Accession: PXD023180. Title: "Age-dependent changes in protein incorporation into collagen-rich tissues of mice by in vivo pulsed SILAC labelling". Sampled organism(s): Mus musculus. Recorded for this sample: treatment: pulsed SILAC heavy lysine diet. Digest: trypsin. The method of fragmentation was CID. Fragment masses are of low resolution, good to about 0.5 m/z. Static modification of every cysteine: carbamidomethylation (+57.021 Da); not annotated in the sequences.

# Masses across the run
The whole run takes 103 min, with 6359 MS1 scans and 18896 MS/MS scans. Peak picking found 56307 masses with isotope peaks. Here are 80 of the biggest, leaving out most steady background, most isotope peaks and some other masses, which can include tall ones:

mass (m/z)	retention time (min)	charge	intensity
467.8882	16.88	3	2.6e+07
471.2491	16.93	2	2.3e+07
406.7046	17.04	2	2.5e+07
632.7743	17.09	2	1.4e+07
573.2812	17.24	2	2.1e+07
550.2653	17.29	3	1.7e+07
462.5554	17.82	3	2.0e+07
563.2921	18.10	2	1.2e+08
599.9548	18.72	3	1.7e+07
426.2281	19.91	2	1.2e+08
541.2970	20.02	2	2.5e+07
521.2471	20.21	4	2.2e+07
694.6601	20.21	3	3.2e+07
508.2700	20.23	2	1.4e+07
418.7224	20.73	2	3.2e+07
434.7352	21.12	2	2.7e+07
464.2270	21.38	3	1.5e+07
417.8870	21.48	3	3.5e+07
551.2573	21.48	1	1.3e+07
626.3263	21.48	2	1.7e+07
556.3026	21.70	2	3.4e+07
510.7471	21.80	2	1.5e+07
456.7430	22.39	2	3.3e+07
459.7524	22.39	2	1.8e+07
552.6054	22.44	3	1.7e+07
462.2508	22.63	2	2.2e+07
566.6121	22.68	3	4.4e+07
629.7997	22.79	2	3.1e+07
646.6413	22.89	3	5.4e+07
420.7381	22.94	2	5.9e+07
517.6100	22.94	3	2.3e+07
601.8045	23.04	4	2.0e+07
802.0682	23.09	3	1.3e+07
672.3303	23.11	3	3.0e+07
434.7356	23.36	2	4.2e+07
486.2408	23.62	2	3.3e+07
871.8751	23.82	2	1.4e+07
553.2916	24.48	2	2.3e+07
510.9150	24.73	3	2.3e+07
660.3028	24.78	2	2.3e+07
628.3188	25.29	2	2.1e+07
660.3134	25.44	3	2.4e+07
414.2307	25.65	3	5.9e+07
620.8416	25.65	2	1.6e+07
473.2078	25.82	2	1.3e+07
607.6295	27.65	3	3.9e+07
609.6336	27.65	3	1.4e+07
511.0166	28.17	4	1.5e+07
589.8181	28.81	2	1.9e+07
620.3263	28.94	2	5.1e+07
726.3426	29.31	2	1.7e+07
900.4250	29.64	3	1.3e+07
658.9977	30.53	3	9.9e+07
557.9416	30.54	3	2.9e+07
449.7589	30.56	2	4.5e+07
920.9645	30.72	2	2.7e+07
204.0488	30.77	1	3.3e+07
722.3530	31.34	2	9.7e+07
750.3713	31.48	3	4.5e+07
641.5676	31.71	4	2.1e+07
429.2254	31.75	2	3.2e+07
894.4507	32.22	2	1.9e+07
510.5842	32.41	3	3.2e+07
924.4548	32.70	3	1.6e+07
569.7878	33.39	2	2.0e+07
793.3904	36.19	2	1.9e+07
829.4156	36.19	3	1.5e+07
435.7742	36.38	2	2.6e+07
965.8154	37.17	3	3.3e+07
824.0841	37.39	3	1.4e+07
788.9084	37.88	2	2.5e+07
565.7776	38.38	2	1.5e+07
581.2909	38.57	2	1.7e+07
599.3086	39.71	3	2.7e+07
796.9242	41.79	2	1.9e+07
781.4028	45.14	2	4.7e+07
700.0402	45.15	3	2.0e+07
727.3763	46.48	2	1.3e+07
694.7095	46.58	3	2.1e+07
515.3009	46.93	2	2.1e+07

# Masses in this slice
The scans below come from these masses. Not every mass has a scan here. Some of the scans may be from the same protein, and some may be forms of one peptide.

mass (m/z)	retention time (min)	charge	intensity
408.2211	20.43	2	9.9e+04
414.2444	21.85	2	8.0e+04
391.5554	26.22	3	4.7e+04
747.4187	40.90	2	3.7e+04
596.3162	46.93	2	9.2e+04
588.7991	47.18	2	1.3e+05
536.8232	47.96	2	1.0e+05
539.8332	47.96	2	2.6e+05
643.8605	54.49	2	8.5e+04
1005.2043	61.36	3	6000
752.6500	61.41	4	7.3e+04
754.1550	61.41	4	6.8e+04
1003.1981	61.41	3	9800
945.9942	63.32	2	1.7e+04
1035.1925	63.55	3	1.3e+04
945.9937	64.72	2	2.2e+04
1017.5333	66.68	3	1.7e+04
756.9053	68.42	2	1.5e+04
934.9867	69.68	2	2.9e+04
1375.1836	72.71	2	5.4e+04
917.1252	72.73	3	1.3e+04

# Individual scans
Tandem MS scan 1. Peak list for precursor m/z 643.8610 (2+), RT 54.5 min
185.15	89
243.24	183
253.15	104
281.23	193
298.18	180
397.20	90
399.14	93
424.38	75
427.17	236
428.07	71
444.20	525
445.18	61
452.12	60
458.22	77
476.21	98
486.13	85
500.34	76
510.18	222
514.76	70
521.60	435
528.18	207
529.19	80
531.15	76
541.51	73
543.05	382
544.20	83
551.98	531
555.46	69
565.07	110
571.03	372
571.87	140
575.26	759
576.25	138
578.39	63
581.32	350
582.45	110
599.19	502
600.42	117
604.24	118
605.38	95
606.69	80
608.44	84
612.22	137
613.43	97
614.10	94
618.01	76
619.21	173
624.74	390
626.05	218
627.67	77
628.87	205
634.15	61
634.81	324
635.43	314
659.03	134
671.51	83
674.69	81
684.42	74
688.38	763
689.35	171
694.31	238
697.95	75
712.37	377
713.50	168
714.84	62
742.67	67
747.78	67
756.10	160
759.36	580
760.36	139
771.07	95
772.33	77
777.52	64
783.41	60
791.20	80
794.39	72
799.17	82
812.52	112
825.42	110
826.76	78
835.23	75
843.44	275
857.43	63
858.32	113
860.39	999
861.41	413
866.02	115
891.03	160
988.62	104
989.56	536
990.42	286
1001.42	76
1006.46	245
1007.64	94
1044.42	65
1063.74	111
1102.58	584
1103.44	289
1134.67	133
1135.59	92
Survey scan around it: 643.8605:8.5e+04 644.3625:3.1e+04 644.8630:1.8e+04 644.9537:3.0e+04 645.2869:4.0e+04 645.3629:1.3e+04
Fragment annotation:
185.15	b2
281.23	y3
298.18	b3
399.14	a4
427.17	b4
428.07	b4 M+1
444.20	y4
445.18	y4 M+1
500.34	a5
510.18	b5-H2O
528.18	b5
529.19	b5 M+1
551.98	y10^2
575.26	y5
576.25	y5 M+1
581.32	b6-H2O
582.45	b6-H2O M+1
599.19	b6
634.81	prec-H2O^2
684.42	a7
688.38	y6
689.35	y6 M+1
694.31	b7-H2O
712.37	b7
713.50	b7 M+1
759.36	y7
760.36	y7 M+1
825.42	b8-H2O
843.44	b8
860.39	y8
861.41	y8 M+1
989.56	y9
990.42	y9 M+1
1006.46	b9
1007.64	b9 M+1
1102.58	y10
1103.44	y10 M+1
1134.67	b11
1135.59	b11 M+1
Assignment: LALETALMYGAK(+6)
Match confidence: 99%
Competing matches: none
From: Coagulation factor XIII A chain (F13a1, Q8BH61)

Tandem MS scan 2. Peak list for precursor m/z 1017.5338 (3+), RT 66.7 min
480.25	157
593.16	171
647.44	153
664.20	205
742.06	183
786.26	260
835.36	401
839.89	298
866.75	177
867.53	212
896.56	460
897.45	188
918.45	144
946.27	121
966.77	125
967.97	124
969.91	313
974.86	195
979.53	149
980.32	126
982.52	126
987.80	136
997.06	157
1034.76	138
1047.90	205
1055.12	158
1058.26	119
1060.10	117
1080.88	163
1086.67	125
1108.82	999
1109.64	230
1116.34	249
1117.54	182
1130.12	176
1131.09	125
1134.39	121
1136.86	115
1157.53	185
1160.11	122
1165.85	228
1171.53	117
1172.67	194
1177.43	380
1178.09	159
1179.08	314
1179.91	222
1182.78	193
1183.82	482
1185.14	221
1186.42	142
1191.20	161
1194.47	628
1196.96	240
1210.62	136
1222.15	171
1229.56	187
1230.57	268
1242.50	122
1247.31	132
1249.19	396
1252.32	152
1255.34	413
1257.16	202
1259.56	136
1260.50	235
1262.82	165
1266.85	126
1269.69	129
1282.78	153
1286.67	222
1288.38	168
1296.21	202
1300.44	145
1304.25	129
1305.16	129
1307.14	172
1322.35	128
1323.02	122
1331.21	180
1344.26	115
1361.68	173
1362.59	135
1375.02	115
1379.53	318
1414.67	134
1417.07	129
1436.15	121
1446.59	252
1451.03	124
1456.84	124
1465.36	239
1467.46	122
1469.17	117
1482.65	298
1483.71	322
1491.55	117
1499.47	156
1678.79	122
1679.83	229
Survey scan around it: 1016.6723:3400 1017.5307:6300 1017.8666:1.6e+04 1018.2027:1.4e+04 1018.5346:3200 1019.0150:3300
Fragment annotation:
480.25	b4
593.16	b5
664.20	b6
742.06	y15^2
835.36	b8
839.89	y17^2
896.56	y18^2
946.27	y19^2
1060.10	y21^2
1108.82	y22^2
1165.85	y23^2
1191.20	b23^2
1194.47	y24^2
1229.56	y25^2
1259.56	b12
1379.53	y28^2
1482.65	y15
1483.71	y15 M+1
1678.79	y17
Assignment: (carb)-HIADLAGNPDLVLPVPAFNVINGGSHAGNK
Match confidence: 85%
Competing matches: none of these, 15%
From: Beta-enolase (Eno3, P21550)

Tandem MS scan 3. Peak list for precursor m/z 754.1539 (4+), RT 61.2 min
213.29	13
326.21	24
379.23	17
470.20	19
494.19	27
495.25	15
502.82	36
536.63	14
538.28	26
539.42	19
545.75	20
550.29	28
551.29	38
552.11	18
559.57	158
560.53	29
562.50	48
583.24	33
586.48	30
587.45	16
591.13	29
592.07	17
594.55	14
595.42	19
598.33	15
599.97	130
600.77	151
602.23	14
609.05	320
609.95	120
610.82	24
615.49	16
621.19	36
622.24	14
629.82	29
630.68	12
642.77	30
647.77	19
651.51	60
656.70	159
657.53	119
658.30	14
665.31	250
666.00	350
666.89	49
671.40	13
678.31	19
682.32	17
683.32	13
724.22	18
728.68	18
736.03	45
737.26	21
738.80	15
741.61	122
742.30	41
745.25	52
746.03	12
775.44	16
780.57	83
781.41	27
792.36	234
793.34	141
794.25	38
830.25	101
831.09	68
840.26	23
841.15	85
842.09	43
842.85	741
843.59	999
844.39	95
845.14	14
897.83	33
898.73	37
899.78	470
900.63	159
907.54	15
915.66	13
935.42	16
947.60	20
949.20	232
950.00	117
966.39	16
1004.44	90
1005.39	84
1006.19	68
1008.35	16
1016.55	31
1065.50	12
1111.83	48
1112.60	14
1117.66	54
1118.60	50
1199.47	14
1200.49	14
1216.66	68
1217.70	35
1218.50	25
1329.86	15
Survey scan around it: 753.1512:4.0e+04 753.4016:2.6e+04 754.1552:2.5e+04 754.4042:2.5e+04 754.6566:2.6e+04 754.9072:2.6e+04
Fragment annotation:
502.82	b10^2
550.29	b5
559.57	b11^2
599.97	y18^3 or b12-H2O^2
609.05	b12^2
621.19	b6
622.24	b6 M+1
665.31	b13^2 or y20-NH3^3
741.61	y22^3
792.36	b8
793.34	b8 M+1
830.25	y9-NH3
831.09	y9-NH3 M+1
842.85	y17^2
899.78	y18^2
949.20	y19^2
1004.44	b10
1111.83	y22^2
1117.66	b11
1216.66	b12
1217.70	b12 M+1
Assignment: HIADLAGNPDLVLPVPAFNVINGGSHAGNK(+6)
Match confidence: 90%
Competing matches: none
From: Beta-enolase (Eno3, P21550)

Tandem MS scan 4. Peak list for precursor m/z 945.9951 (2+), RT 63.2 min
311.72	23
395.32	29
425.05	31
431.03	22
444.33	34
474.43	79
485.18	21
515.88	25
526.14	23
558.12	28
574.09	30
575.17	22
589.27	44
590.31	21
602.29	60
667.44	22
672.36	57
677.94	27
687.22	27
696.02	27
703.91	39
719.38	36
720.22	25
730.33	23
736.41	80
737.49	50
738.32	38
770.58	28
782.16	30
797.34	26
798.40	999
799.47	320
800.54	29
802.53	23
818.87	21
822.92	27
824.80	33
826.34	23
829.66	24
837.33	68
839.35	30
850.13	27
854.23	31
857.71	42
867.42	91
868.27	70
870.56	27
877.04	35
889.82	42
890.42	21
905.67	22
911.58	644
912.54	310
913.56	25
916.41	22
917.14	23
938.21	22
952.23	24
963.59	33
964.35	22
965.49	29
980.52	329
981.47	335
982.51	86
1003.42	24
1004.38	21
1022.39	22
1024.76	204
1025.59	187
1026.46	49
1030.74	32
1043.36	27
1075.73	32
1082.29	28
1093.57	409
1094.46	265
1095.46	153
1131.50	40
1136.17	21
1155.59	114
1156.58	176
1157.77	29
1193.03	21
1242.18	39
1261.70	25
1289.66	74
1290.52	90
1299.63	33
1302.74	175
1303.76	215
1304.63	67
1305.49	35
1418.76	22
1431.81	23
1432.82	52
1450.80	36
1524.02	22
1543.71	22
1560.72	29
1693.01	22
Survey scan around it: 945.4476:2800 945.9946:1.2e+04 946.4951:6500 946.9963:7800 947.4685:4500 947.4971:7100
Fragment annotation:
474.43	y4
589.27	b5
590.31	b5 M+1
602.29	y6
719.38	b6-NH3
736.41	b6
798.40	y8
799.47	y8 M+1
839.35	a7
867.42	b7
911.58	y9
912.54	y9 M+1
980.52	b8
1024.76	y10
1093.57	b9
1094.46	b9 M+1
1155.59	y11
1261.70	a11
1289.66	b11
1302.74	y12
1431.81	y13
Assignment: LAM(ox)QEFMILPVGASSFK(+6)
Match confidence: 99%
Competing matches: none
From: Beta-enolase (Eno3, P21550)

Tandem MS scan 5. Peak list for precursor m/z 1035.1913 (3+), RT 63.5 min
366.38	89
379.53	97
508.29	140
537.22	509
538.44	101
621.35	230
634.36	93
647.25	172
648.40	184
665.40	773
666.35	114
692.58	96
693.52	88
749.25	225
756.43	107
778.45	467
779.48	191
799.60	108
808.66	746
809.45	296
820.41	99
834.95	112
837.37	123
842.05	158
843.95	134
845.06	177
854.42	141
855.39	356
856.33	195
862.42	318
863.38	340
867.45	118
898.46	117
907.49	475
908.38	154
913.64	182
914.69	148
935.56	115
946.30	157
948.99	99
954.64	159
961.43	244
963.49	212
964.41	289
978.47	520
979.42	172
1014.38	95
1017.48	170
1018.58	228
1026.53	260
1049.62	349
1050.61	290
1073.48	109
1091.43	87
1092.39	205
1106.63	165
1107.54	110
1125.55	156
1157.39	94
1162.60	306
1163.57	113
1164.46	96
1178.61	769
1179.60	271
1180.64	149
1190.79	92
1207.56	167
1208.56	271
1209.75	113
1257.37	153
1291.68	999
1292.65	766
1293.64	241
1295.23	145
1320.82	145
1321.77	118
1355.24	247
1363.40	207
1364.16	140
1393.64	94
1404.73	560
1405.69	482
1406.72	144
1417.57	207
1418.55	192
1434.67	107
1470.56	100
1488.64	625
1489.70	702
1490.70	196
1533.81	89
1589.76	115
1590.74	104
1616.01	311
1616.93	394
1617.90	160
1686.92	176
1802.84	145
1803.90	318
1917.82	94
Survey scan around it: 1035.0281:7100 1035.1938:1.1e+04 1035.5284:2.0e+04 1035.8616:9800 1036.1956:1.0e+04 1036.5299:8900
Fragment annotation:
508.29	y4
621.35	y5
692.58	y6
756.43	b7
799.60	y14-H2O^2
808.66	y14^2
837.37	b8-H2O
843.95	y15^2
855.39	b8
856.33	b8 M+1
935.56	y8
946.30	y17^2
954.64	b19-H2O^2
963.49	b19^2
1049.62	y9
1050.61	y9 M+1
1125.55	y21^2
1178.61	y10
1179.60	y10 M+1
1291.68	y11
1292.65	y11 M+1
1363.40	b26^2
1404.73	y12
1405.69	y12 M+1
1417.57	b14
1418.55	b14 M+1
1488.64	b15
1489.70	b15 M+1
1616.01	y14
1686.92	y15
Assignment: YGK(+6)DATNVGDEGGFAPNILENNEALELLK(+6)
Match confidence: 99%
Competing matches: none
From: Beta-enolase (Eno3, P21550)

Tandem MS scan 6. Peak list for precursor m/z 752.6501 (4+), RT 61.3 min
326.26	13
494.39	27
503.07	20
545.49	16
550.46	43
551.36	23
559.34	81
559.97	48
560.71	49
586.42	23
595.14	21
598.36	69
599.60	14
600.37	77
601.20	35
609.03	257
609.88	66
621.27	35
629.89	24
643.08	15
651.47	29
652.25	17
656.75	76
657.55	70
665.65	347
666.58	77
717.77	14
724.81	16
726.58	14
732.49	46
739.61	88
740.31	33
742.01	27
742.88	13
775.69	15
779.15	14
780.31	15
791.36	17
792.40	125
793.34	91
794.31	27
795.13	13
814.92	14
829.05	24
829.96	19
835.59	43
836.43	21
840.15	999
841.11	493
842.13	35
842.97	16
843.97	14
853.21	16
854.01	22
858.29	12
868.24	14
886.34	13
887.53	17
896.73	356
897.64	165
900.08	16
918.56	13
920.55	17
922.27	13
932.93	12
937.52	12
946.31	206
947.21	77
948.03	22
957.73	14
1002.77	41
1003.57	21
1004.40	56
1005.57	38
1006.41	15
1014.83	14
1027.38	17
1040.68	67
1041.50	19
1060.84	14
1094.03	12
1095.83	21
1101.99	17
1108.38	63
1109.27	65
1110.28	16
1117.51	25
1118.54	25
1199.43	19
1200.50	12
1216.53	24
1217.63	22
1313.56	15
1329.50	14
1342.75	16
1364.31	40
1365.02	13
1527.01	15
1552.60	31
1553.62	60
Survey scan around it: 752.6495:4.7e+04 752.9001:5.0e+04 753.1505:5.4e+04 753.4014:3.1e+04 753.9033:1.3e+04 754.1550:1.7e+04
Relative to scan 3, this peptide measures about 6.02 Da lighter. Recurring here: scan 3's b6, b8, b10, b11, b11^2, b12 and b12^2. Moved by the same mass, divided by the ion's charge: that scan's y17^2 to 840.15, y18^2 to 896.73, y19^2 to 946.31, y22^3 to 739.61.
Fragment annotation:
559.34	b11^2
595.14	y6-H2O
609.03	b12^2
621.27	b6
665.65	b13^2
739.61	y22^3
742.01	y15^2
792.40	b8
840.15	y17^2
896.73	y18^2
946.31	y19^2
1002.77	y20^2
1004.40	b10
1005.57	b10 M+1
1117.51	b11
1216.53	b12
1217.63	b12 M+1
Assignment: HIADLAGNPDLVLPVPAFNVINGGSHAGNK
Match confidence: 99%
Competing matches: none
From: Beta-enolase (Eno3, P21550)

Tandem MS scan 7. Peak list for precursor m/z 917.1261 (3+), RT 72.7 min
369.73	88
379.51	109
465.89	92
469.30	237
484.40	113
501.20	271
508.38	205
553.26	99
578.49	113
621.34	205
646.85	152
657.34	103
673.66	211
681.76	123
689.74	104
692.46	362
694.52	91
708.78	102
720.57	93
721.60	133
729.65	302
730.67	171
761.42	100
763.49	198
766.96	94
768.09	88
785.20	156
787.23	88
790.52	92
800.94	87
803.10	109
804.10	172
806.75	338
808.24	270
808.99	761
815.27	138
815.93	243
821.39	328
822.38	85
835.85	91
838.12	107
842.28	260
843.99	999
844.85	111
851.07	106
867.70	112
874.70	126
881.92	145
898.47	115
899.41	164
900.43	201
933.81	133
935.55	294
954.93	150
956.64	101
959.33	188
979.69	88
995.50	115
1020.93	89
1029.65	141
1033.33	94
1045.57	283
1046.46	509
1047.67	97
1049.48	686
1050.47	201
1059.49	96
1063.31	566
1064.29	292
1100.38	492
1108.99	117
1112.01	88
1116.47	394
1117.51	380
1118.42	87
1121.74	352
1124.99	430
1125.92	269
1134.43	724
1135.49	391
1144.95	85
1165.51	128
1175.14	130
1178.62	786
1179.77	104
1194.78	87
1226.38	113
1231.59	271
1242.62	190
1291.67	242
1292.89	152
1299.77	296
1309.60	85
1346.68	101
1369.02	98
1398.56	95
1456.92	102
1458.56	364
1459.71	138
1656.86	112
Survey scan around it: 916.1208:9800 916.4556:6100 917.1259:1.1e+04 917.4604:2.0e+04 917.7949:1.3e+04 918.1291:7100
Compared with scan 5, the neutral mass is about 354.20 Da lighter. Recurring here: that scan's y4, y5, y6, y8, y9, y10, y11 and y15^2. Shifted by that mass: scan 5's b8 to 501.20 (b5 here), b14 to 1063.31 (b11 here), b15 to 1134.43 (b12 here).
Fragment annotation:
501.20	b5
508.38	y4
621.34	y5
692.46	y6
729.65	b15^2
821.39	y7
822.38	y7 M+1
843.99	y15^2
851.07	b17^2
935.55	y8
1029.65	b20^2
1049.48	y9
1050.47	y9 M+1
1063.31	b11
1064.29	b11 M+1
1116.47	b12-H2O
1121.74	b22^2
1124.99	y21^2
1134.43	b12
1135.49	b12 M+1
1178.62	y10
1179.77	y10 M+1
1231.59	b13 or y23^2
1242.62	b24^2
1291.67	y11
1458.56	b15
1459.71	b15 M+1
Assignment: DATNVGDEGGFAPNILENNEALELLK(+6)
Match confidence: 99%
Competing matches: none
From: Beta-enolase (Eno3, P21550)

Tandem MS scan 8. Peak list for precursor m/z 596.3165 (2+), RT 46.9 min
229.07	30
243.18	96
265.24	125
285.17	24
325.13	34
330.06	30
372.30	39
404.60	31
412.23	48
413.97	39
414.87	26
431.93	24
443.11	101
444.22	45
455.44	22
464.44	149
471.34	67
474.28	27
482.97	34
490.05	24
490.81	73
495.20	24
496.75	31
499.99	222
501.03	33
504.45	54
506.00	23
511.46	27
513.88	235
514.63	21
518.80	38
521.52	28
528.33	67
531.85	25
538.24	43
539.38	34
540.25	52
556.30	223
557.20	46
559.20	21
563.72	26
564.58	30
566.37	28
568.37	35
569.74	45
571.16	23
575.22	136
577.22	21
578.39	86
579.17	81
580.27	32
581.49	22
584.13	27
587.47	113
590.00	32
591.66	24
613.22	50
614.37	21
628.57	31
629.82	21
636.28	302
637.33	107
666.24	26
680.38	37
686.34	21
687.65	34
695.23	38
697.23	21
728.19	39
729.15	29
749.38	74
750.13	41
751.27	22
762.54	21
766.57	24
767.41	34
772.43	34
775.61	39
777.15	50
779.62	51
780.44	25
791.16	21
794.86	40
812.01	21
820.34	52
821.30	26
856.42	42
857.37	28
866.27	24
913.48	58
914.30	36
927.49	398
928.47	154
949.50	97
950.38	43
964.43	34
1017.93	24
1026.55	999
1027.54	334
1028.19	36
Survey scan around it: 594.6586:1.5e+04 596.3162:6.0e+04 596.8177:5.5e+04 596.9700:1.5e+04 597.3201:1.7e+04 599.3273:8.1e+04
Fragment annotation:
243.18	b2
265.24	y2
443.11	b4
464.44	b9^2 or y4
513.88	b10^2
538.24	b5-H2O
556.30	b5
557.20	b5 M+1
587.47	prec-H2O^2
636.28	y6
637.33	y6 M+1
749.38	y7
856.42	b8
857.37	b8 M+1
927.49	b9
928.47	b9 M+1
949.50	y9
950.38	y9 M+1
1026.55	b10
1027.54	b10 M+1
Assignment: IEEALGDKAVF
Match confidence: 99%
Competing matches: none
From: Beta-enolase (Eno3, P21550)

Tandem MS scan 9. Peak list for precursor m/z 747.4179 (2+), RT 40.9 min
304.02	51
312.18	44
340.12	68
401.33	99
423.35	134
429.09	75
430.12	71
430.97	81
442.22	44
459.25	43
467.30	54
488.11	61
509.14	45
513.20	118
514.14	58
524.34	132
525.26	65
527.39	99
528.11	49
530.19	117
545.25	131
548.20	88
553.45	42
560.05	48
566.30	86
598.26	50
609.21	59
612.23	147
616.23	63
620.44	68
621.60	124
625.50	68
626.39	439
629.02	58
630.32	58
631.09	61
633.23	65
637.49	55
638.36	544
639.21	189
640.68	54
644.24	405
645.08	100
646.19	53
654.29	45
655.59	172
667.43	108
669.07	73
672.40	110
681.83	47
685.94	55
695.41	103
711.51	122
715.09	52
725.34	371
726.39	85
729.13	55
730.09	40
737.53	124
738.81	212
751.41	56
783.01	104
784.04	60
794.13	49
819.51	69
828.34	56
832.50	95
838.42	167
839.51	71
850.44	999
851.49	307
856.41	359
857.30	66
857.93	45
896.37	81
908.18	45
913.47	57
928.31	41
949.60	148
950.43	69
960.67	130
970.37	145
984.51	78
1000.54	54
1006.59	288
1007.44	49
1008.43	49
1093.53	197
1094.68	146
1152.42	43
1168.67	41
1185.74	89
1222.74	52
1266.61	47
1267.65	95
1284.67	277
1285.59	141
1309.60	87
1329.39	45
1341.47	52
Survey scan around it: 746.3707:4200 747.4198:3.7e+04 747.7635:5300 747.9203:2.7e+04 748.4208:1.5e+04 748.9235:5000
Fragment annotation:
401.33	b4
423.35	y4
524.34	y5
545.25	b6
626.39	b7-H2O
638.36	y6
639.21	y6 M+1
644.24	b7
645.08	b7 M+1
655.59	y13^2
725.34	b8-H2O
726.39	b8-H2O M+1
751.41	y7
832.50	y8-H2O
838.42	b9-H2O
839.51	b9-H2O M+1
850.44	y8
851.49	y8 M+1
856.41	b9
857.30	b9 M+1
949.60	y9
950.43	y9 M+1
970.37	b10
1006.59	y10
1007.44	y10 M+1
1093.53	y11
1094.68	y11 M+1
1168.67	b12-NH3
1185.74	b12
1222.74	y12
1266.61	b13-H2O
1267.65	b13-NH3
1284.67	b13
1285.59	b13 M+1
1309.60	y13
Assignment: AISESGVVINTNVGK(+6)
Match confidence: 99%
Competing matches: none
From: Carboxylesterase 1C (Ces1c, P23953)

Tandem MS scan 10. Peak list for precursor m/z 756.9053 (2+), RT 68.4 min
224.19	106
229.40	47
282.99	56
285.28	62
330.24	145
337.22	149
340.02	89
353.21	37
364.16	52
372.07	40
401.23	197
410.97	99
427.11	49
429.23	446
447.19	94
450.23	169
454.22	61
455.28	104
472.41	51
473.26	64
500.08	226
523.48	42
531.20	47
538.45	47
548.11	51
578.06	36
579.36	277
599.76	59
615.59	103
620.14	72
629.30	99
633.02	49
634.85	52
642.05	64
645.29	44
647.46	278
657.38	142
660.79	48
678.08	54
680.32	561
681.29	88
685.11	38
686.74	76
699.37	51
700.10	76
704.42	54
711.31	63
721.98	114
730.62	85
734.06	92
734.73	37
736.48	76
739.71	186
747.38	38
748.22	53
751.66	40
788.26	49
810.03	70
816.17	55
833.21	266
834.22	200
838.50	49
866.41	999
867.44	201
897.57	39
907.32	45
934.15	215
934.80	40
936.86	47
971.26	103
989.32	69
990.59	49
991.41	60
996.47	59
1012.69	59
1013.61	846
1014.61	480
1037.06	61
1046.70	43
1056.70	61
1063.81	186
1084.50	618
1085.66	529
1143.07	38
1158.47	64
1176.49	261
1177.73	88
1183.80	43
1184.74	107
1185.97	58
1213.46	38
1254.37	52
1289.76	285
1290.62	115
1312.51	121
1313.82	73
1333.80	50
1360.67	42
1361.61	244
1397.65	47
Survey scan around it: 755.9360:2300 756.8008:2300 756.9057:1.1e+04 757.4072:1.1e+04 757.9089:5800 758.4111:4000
Fragment annotation:
224.19	y2
330.24	b3
337.22	y3
401.23	a4
410.97	b4-H2O
429.23	b4
450.23	y4
500.08	b5
579.36	y5
629.30	b6-H2O
680.32	y6
681.29	y6 M+1
833.21	b7
866.41	y7
867.44	y7 M+1
934.15	b8
996.47	y8-NH3
1013.61	y8
1014.61	y8 M+1
1084.50	y9
1085.66	y9 M+1
1158.47	b10-H2O
1176.49	b10
1289.76	b11
1290.62	b11 M+1
1312.51	y11
1360.67	b12
Assignment: AEEVAFWTELLAK(+6)
Match confidence: 99%
Competing matches: none
From: Carboxylesterase 1C (Ces1c, P23953)

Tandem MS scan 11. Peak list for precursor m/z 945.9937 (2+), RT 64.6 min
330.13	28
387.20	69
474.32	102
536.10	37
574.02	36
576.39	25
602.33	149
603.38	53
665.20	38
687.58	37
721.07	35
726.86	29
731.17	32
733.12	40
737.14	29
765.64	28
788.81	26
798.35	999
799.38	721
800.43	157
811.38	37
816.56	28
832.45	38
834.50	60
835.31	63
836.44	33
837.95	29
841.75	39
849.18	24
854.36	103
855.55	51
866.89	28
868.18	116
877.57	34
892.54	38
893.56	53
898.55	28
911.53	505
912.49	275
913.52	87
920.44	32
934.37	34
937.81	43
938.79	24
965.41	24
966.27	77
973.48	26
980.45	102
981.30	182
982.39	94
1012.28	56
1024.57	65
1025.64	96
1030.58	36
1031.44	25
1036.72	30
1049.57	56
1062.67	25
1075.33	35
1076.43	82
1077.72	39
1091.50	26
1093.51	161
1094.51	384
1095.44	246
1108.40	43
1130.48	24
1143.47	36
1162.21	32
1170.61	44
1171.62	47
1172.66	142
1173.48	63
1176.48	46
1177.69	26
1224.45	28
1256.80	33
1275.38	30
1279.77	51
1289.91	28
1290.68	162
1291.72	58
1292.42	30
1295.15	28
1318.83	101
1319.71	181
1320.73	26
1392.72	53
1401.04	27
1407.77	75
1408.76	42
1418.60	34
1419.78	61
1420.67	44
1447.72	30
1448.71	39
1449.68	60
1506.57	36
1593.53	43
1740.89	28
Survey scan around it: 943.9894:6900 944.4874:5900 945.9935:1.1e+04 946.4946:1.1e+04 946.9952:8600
Same precursor as scan 4. A modification may sit on another residue here, which would move the fragments between the two sites. Recurring here: scan 4's b8, b9, y4, y6, y8, y9 and y10.
Fragment annotation:
387.20	y3
474.32	y4
602.33	y6
603.38	y6 M+1
798.35	y8
854.36	y15^2
893.56	y9-H2O
911.53	y9
912.49	y9 M+1
980.45	b8
1024.57	y10
1076.43	b9-NH3
1093.51	b9
1171.62	y11
1172.66	b10-H2O
1318.83	y12
1447.72	y13
Assignment: LAMQEFM(ox)ILPVGASSFK(+6)
Match confidence: 99%
Competing matches: none
From: Beta-enolase (Eno3, P21550)

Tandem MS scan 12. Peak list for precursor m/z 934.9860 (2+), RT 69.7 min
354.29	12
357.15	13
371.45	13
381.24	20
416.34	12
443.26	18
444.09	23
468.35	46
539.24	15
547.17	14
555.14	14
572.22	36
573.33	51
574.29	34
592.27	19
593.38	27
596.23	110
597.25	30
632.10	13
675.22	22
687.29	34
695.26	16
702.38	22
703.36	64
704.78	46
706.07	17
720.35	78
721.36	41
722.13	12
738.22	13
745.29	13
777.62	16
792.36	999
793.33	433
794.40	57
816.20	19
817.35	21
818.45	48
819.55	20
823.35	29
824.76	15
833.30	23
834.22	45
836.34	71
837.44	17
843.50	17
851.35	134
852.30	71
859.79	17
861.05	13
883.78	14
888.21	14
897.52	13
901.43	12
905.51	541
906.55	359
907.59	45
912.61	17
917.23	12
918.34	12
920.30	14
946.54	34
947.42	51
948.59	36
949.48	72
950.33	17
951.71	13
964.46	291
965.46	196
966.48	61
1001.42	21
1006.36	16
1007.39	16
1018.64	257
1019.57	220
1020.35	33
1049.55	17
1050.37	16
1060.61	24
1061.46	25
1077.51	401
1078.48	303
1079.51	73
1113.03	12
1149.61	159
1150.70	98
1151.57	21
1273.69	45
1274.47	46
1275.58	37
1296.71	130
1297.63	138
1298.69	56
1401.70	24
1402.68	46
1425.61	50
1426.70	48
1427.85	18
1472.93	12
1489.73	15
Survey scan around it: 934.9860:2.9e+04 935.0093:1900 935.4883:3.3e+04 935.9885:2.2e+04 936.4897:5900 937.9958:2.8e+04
Fragment annotation:
381.24	y3
468.35	y4
573.33	b5
596.23	y6
597.25	y6 M+1
702.38	b6-H2O
703.36	b6-NH3
720.35	b6
721.36	b6 M+1
792.36	y8
793.33	y8 M+1
823.35	a7
833.30	b7-H2O
851.35	b7
852.30	b7 M+1
905.51	y9
906.55	y9 M+1
946.54	b8-H2O
947.42	b8-NH3
948.59	b8-NH3 M+1
964.46	b8
965.46	b8 M+1
1018.64	y10
1060.61	b9-NH3
1077.51	b9
1078.48	b9 M+1
1149.61	y11
1150.70	y11 M+1
1273.69	b11
1296.71	y12
1401.70	b13
Assignment: LAMQEFMILPVGASSFK
Match confidence: 99%
Competing matches: none
From: Beta-enolase (Eno3, P21550)

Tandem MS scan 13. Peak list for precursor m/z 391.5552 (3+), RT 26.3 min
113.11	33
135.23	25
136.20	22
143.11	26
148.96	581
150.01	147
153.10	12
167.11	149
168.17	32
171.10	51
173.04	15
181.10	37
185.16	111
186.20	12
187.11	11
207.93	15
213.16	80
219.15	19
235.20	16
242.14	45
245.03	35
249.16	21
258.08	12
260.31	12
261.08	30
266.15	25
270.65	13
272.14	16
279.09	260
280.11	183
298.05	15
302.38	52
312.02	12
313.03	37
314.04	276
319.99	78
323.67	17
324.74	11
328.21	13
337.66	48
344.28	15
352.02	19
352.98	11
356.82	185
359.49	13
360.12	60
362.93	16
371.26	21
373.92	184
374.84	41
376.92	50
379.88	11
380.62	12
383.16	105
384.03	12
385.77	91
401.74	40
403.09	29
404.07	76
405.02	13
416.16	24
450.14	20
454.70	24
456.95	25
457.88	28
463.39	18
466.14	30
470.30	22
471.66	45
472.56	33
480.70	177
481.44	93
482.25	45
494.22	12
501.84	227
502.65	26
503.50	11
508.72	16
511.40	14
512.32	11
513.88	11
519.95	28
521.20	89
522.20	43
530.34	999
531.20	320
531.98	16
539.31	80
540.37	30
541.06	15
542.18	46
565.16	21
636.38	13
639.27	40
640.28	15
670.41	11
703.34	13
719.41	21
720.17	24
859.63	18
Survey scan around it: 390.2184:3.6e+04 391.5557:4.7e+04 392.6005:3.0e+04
Fragment annotation:
143.11	a2
171.10	b2
242.14	b3
266.15	y2
371.26	b4
401.74	y6^2
470.30	b5
501.84	y8^2 or b9-H2O^2
521.20	y9-H2O^2
530.34	y9^2
Assignment: IGAEVYHHLK(+6)
Match confidence: 99%
Competing matches: none
From: Beta-enolase (Eno3, P21550)

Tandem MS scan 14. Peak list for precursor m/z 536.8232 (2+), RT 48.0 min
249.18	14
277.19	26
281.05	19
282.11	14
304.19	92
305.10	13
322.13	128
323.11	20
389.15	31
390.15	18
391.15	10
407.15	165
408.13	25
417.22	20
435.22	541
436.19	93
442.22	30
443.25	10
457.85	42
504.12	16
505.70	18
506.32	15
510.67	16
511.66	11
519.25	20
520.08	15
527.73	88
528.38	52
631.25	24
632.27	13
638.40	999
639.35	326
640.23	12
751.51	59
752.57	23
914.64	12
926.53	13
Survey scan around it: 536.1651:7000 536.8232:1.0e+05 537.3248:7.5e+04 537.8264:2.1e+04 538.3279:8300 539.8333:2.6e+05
Fragment annotation:
304.19	b3-H2O
322.13	b3
407.15	a4
417.22	b4-H2O
435.22	b4
436.19	b4 M+1
442.22	y4
443.25	y4 M+1
457.85	y8^2
527.73	prec-H2O^2
631.25	b6
632.27	b6 M+1
638.40	y6
639.35	y6 M+1
751.51	y7
752.57	y7 M+1
926.53	b9
Assignment: GTYIPVPVVK
Match confidence: 99%
Competing matches: none
From: Coagulation factor XIII A chain (F13a1, Q8BH61)

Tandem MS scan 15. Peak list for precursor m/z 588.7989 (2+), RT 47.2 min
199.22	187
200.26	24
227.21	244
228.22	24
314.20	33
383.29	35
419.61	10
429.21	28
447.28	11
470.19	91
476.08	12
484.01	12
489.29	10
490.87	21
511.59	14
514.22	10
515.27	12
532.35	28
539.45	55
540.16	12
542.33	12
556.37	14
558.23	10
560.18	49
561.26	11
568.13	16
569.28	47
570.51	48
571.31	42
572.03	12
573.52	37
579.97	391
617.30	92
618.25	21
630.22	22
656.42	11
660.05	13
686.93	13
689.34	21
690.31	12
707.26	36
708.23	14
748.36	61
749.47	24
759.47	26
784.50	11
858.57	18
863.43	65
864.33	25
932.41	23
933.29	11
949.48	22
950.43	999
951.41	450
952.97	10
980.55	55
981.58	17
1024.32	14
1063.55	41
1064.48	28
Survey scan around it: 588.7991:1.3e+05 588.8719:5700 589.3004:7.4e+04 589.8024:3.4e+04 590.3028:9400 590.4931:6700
Fragment annotation:
199.22	a2
227.21	b2
314.20	b3
383.29	y3
429.21	b4
470.19	y4
560.18	b5
561.26	b5 M+1
579.97	prec-H2O^2
617.30	y5
618.25	y5 M+1
689.34	b6-H2O
690.31	b6-H2O M+1
707.26	b6
708.23	b6 M+1
748.36	y6
749.47	y6 M+1
863.43	y7
864.33	y7 M+1
932.41	y8-H2O
933.29	y8-H2O M+1
950.43	y8
951.41	y8 M+1
1063.55	y9
1064.48	y9 M+1
Assignment: ILSDMFSTEK(+6)
Match confidence: 99%
Competing matches: none
From: Carboxylesterase 1C (Ces1c, P23953)

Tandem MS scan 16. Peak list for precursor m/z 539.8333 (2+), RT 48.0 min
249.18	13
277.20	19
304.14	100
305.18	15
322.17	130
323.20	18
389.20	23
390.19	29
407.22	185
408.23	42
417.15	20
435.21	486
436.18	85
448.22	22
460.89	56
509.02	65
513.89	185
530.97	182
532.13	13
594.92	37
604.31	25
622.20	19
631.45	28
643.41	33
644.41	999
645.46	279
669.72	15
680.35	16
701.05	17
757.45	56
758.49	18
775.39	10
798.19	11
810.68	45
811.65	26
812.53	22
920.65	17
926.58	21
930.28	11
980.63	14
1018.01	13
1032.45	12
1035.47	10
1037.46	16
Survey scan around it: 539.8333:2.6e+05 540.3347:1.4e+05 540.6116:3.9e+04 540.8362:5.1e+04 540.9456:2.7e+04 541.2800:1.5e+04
Relative to scan 14, this peptide measures about 6.02 Da heavier. Recurring here: scan 14's b3, b4, b6 and b9. Shifted by that mass, divided by the ion's charge: that scan's y4 to 448.22, y6 to 644.41, y7 to 757.45, y8^2 to 460.89.
Fragment annotation:
304.14	b3-H2O
322.17	b3
407.22	a4
417.15	b4-H2O
435.21	b4
436.18	b4 M+1
448.22	y4
460.89	y8^2
530.97	prec-H2O^2
631.45	b6
644.41	y6
645.46	y6 M+1
757.45	y7
758.49	y7 M+1
926.58	b9
Assignment: GTYIPVPVVK(+6)
Match confidence: 99%
Competing matches: none
From: Coagulation factor XIII A chain (F13a1, Q8BH61)

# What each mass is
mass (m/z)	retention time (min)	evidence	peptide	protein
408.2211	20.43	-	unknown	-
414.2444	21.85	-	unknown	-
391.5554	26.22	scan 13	IGAEVYHHLK(+6)	Eno3
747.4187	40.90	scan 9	AISESGVVINTNVGK(+6)	Ces1c
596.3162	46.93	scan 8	IEEALGDKAVF	Eno3
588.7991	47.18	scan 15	ILSDMFSTEK(+6)	Ces1c
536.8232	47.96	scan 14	GTYIPVPVVK	F13a1
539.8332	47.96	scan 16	GTYIPVPVVK(+6)	F13a1
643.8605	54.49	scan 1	LALETALMYGAK(+6)	F13a1
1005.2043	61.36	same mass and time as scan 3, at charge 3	HIADLAGNPDLVLPVPAFNVINGGSHAGNK(+6)	Eno3
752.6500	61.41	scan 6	HIADLAGNPDLVLPVPAFNVINGGSHAGNK	Eno3
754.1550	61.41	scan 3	HIADLAGNPDLVLPVPAFNVINGGSHAGNK(+6)	Eno3
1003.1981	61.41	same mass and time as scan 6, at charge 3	HIADLAGNPDLVLPVPAFNVINGGSHAGNK	Eno3
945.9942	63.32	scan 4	LAM(ox)QEFMILPVGASSFK(+6)	Eno3
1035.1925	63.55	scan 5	YGK(+6)DATNVGDEGGFAPNILENNEALELLK(+6)	Eno3
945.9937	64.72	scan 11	LAMQEFM(ox)ILPVGASSFK(+6)	Eno3
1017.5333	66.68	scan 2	(carb)-HIADLAGNPDLVLPVPAFNVINGGSHAGNK	Eno3
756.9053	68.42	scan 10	AEEVAFWTELLAK(+6)	Ces1c
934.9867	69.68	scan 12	LAMQEFMILPVGASSFK	Eno3
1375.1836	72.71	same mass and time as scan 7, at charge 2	DATNVGDEGGFAPNILENNEALELLK(+6)	Eno3
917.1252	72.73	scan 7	DATNVGDEGGFAPNILENNEALELLK(+6)	Eno3

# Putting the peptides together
- Scans 1, 14 and 16: 2 peptides of Coagulation factor XIII A chain (F13a1, Q8BH61). These scans cover residues 115-124 and 493-504 of its 732 residues.
- Scans 2, 3, 4, 5, 6, 7, 8, 11, 12 and 13: 6 peptides of Beta-enolase (Eno3, P21550). These scans cover residues 133-179, 184-193, 200-228 and 413-423 of its 434 residues.
- Scans 9, 10 and 15: 3 peptides of Carboxylesterase 1C (Ces1c, P23953). These scans cover residues 96-105, 243-257 and 528-540 of its 554 residues.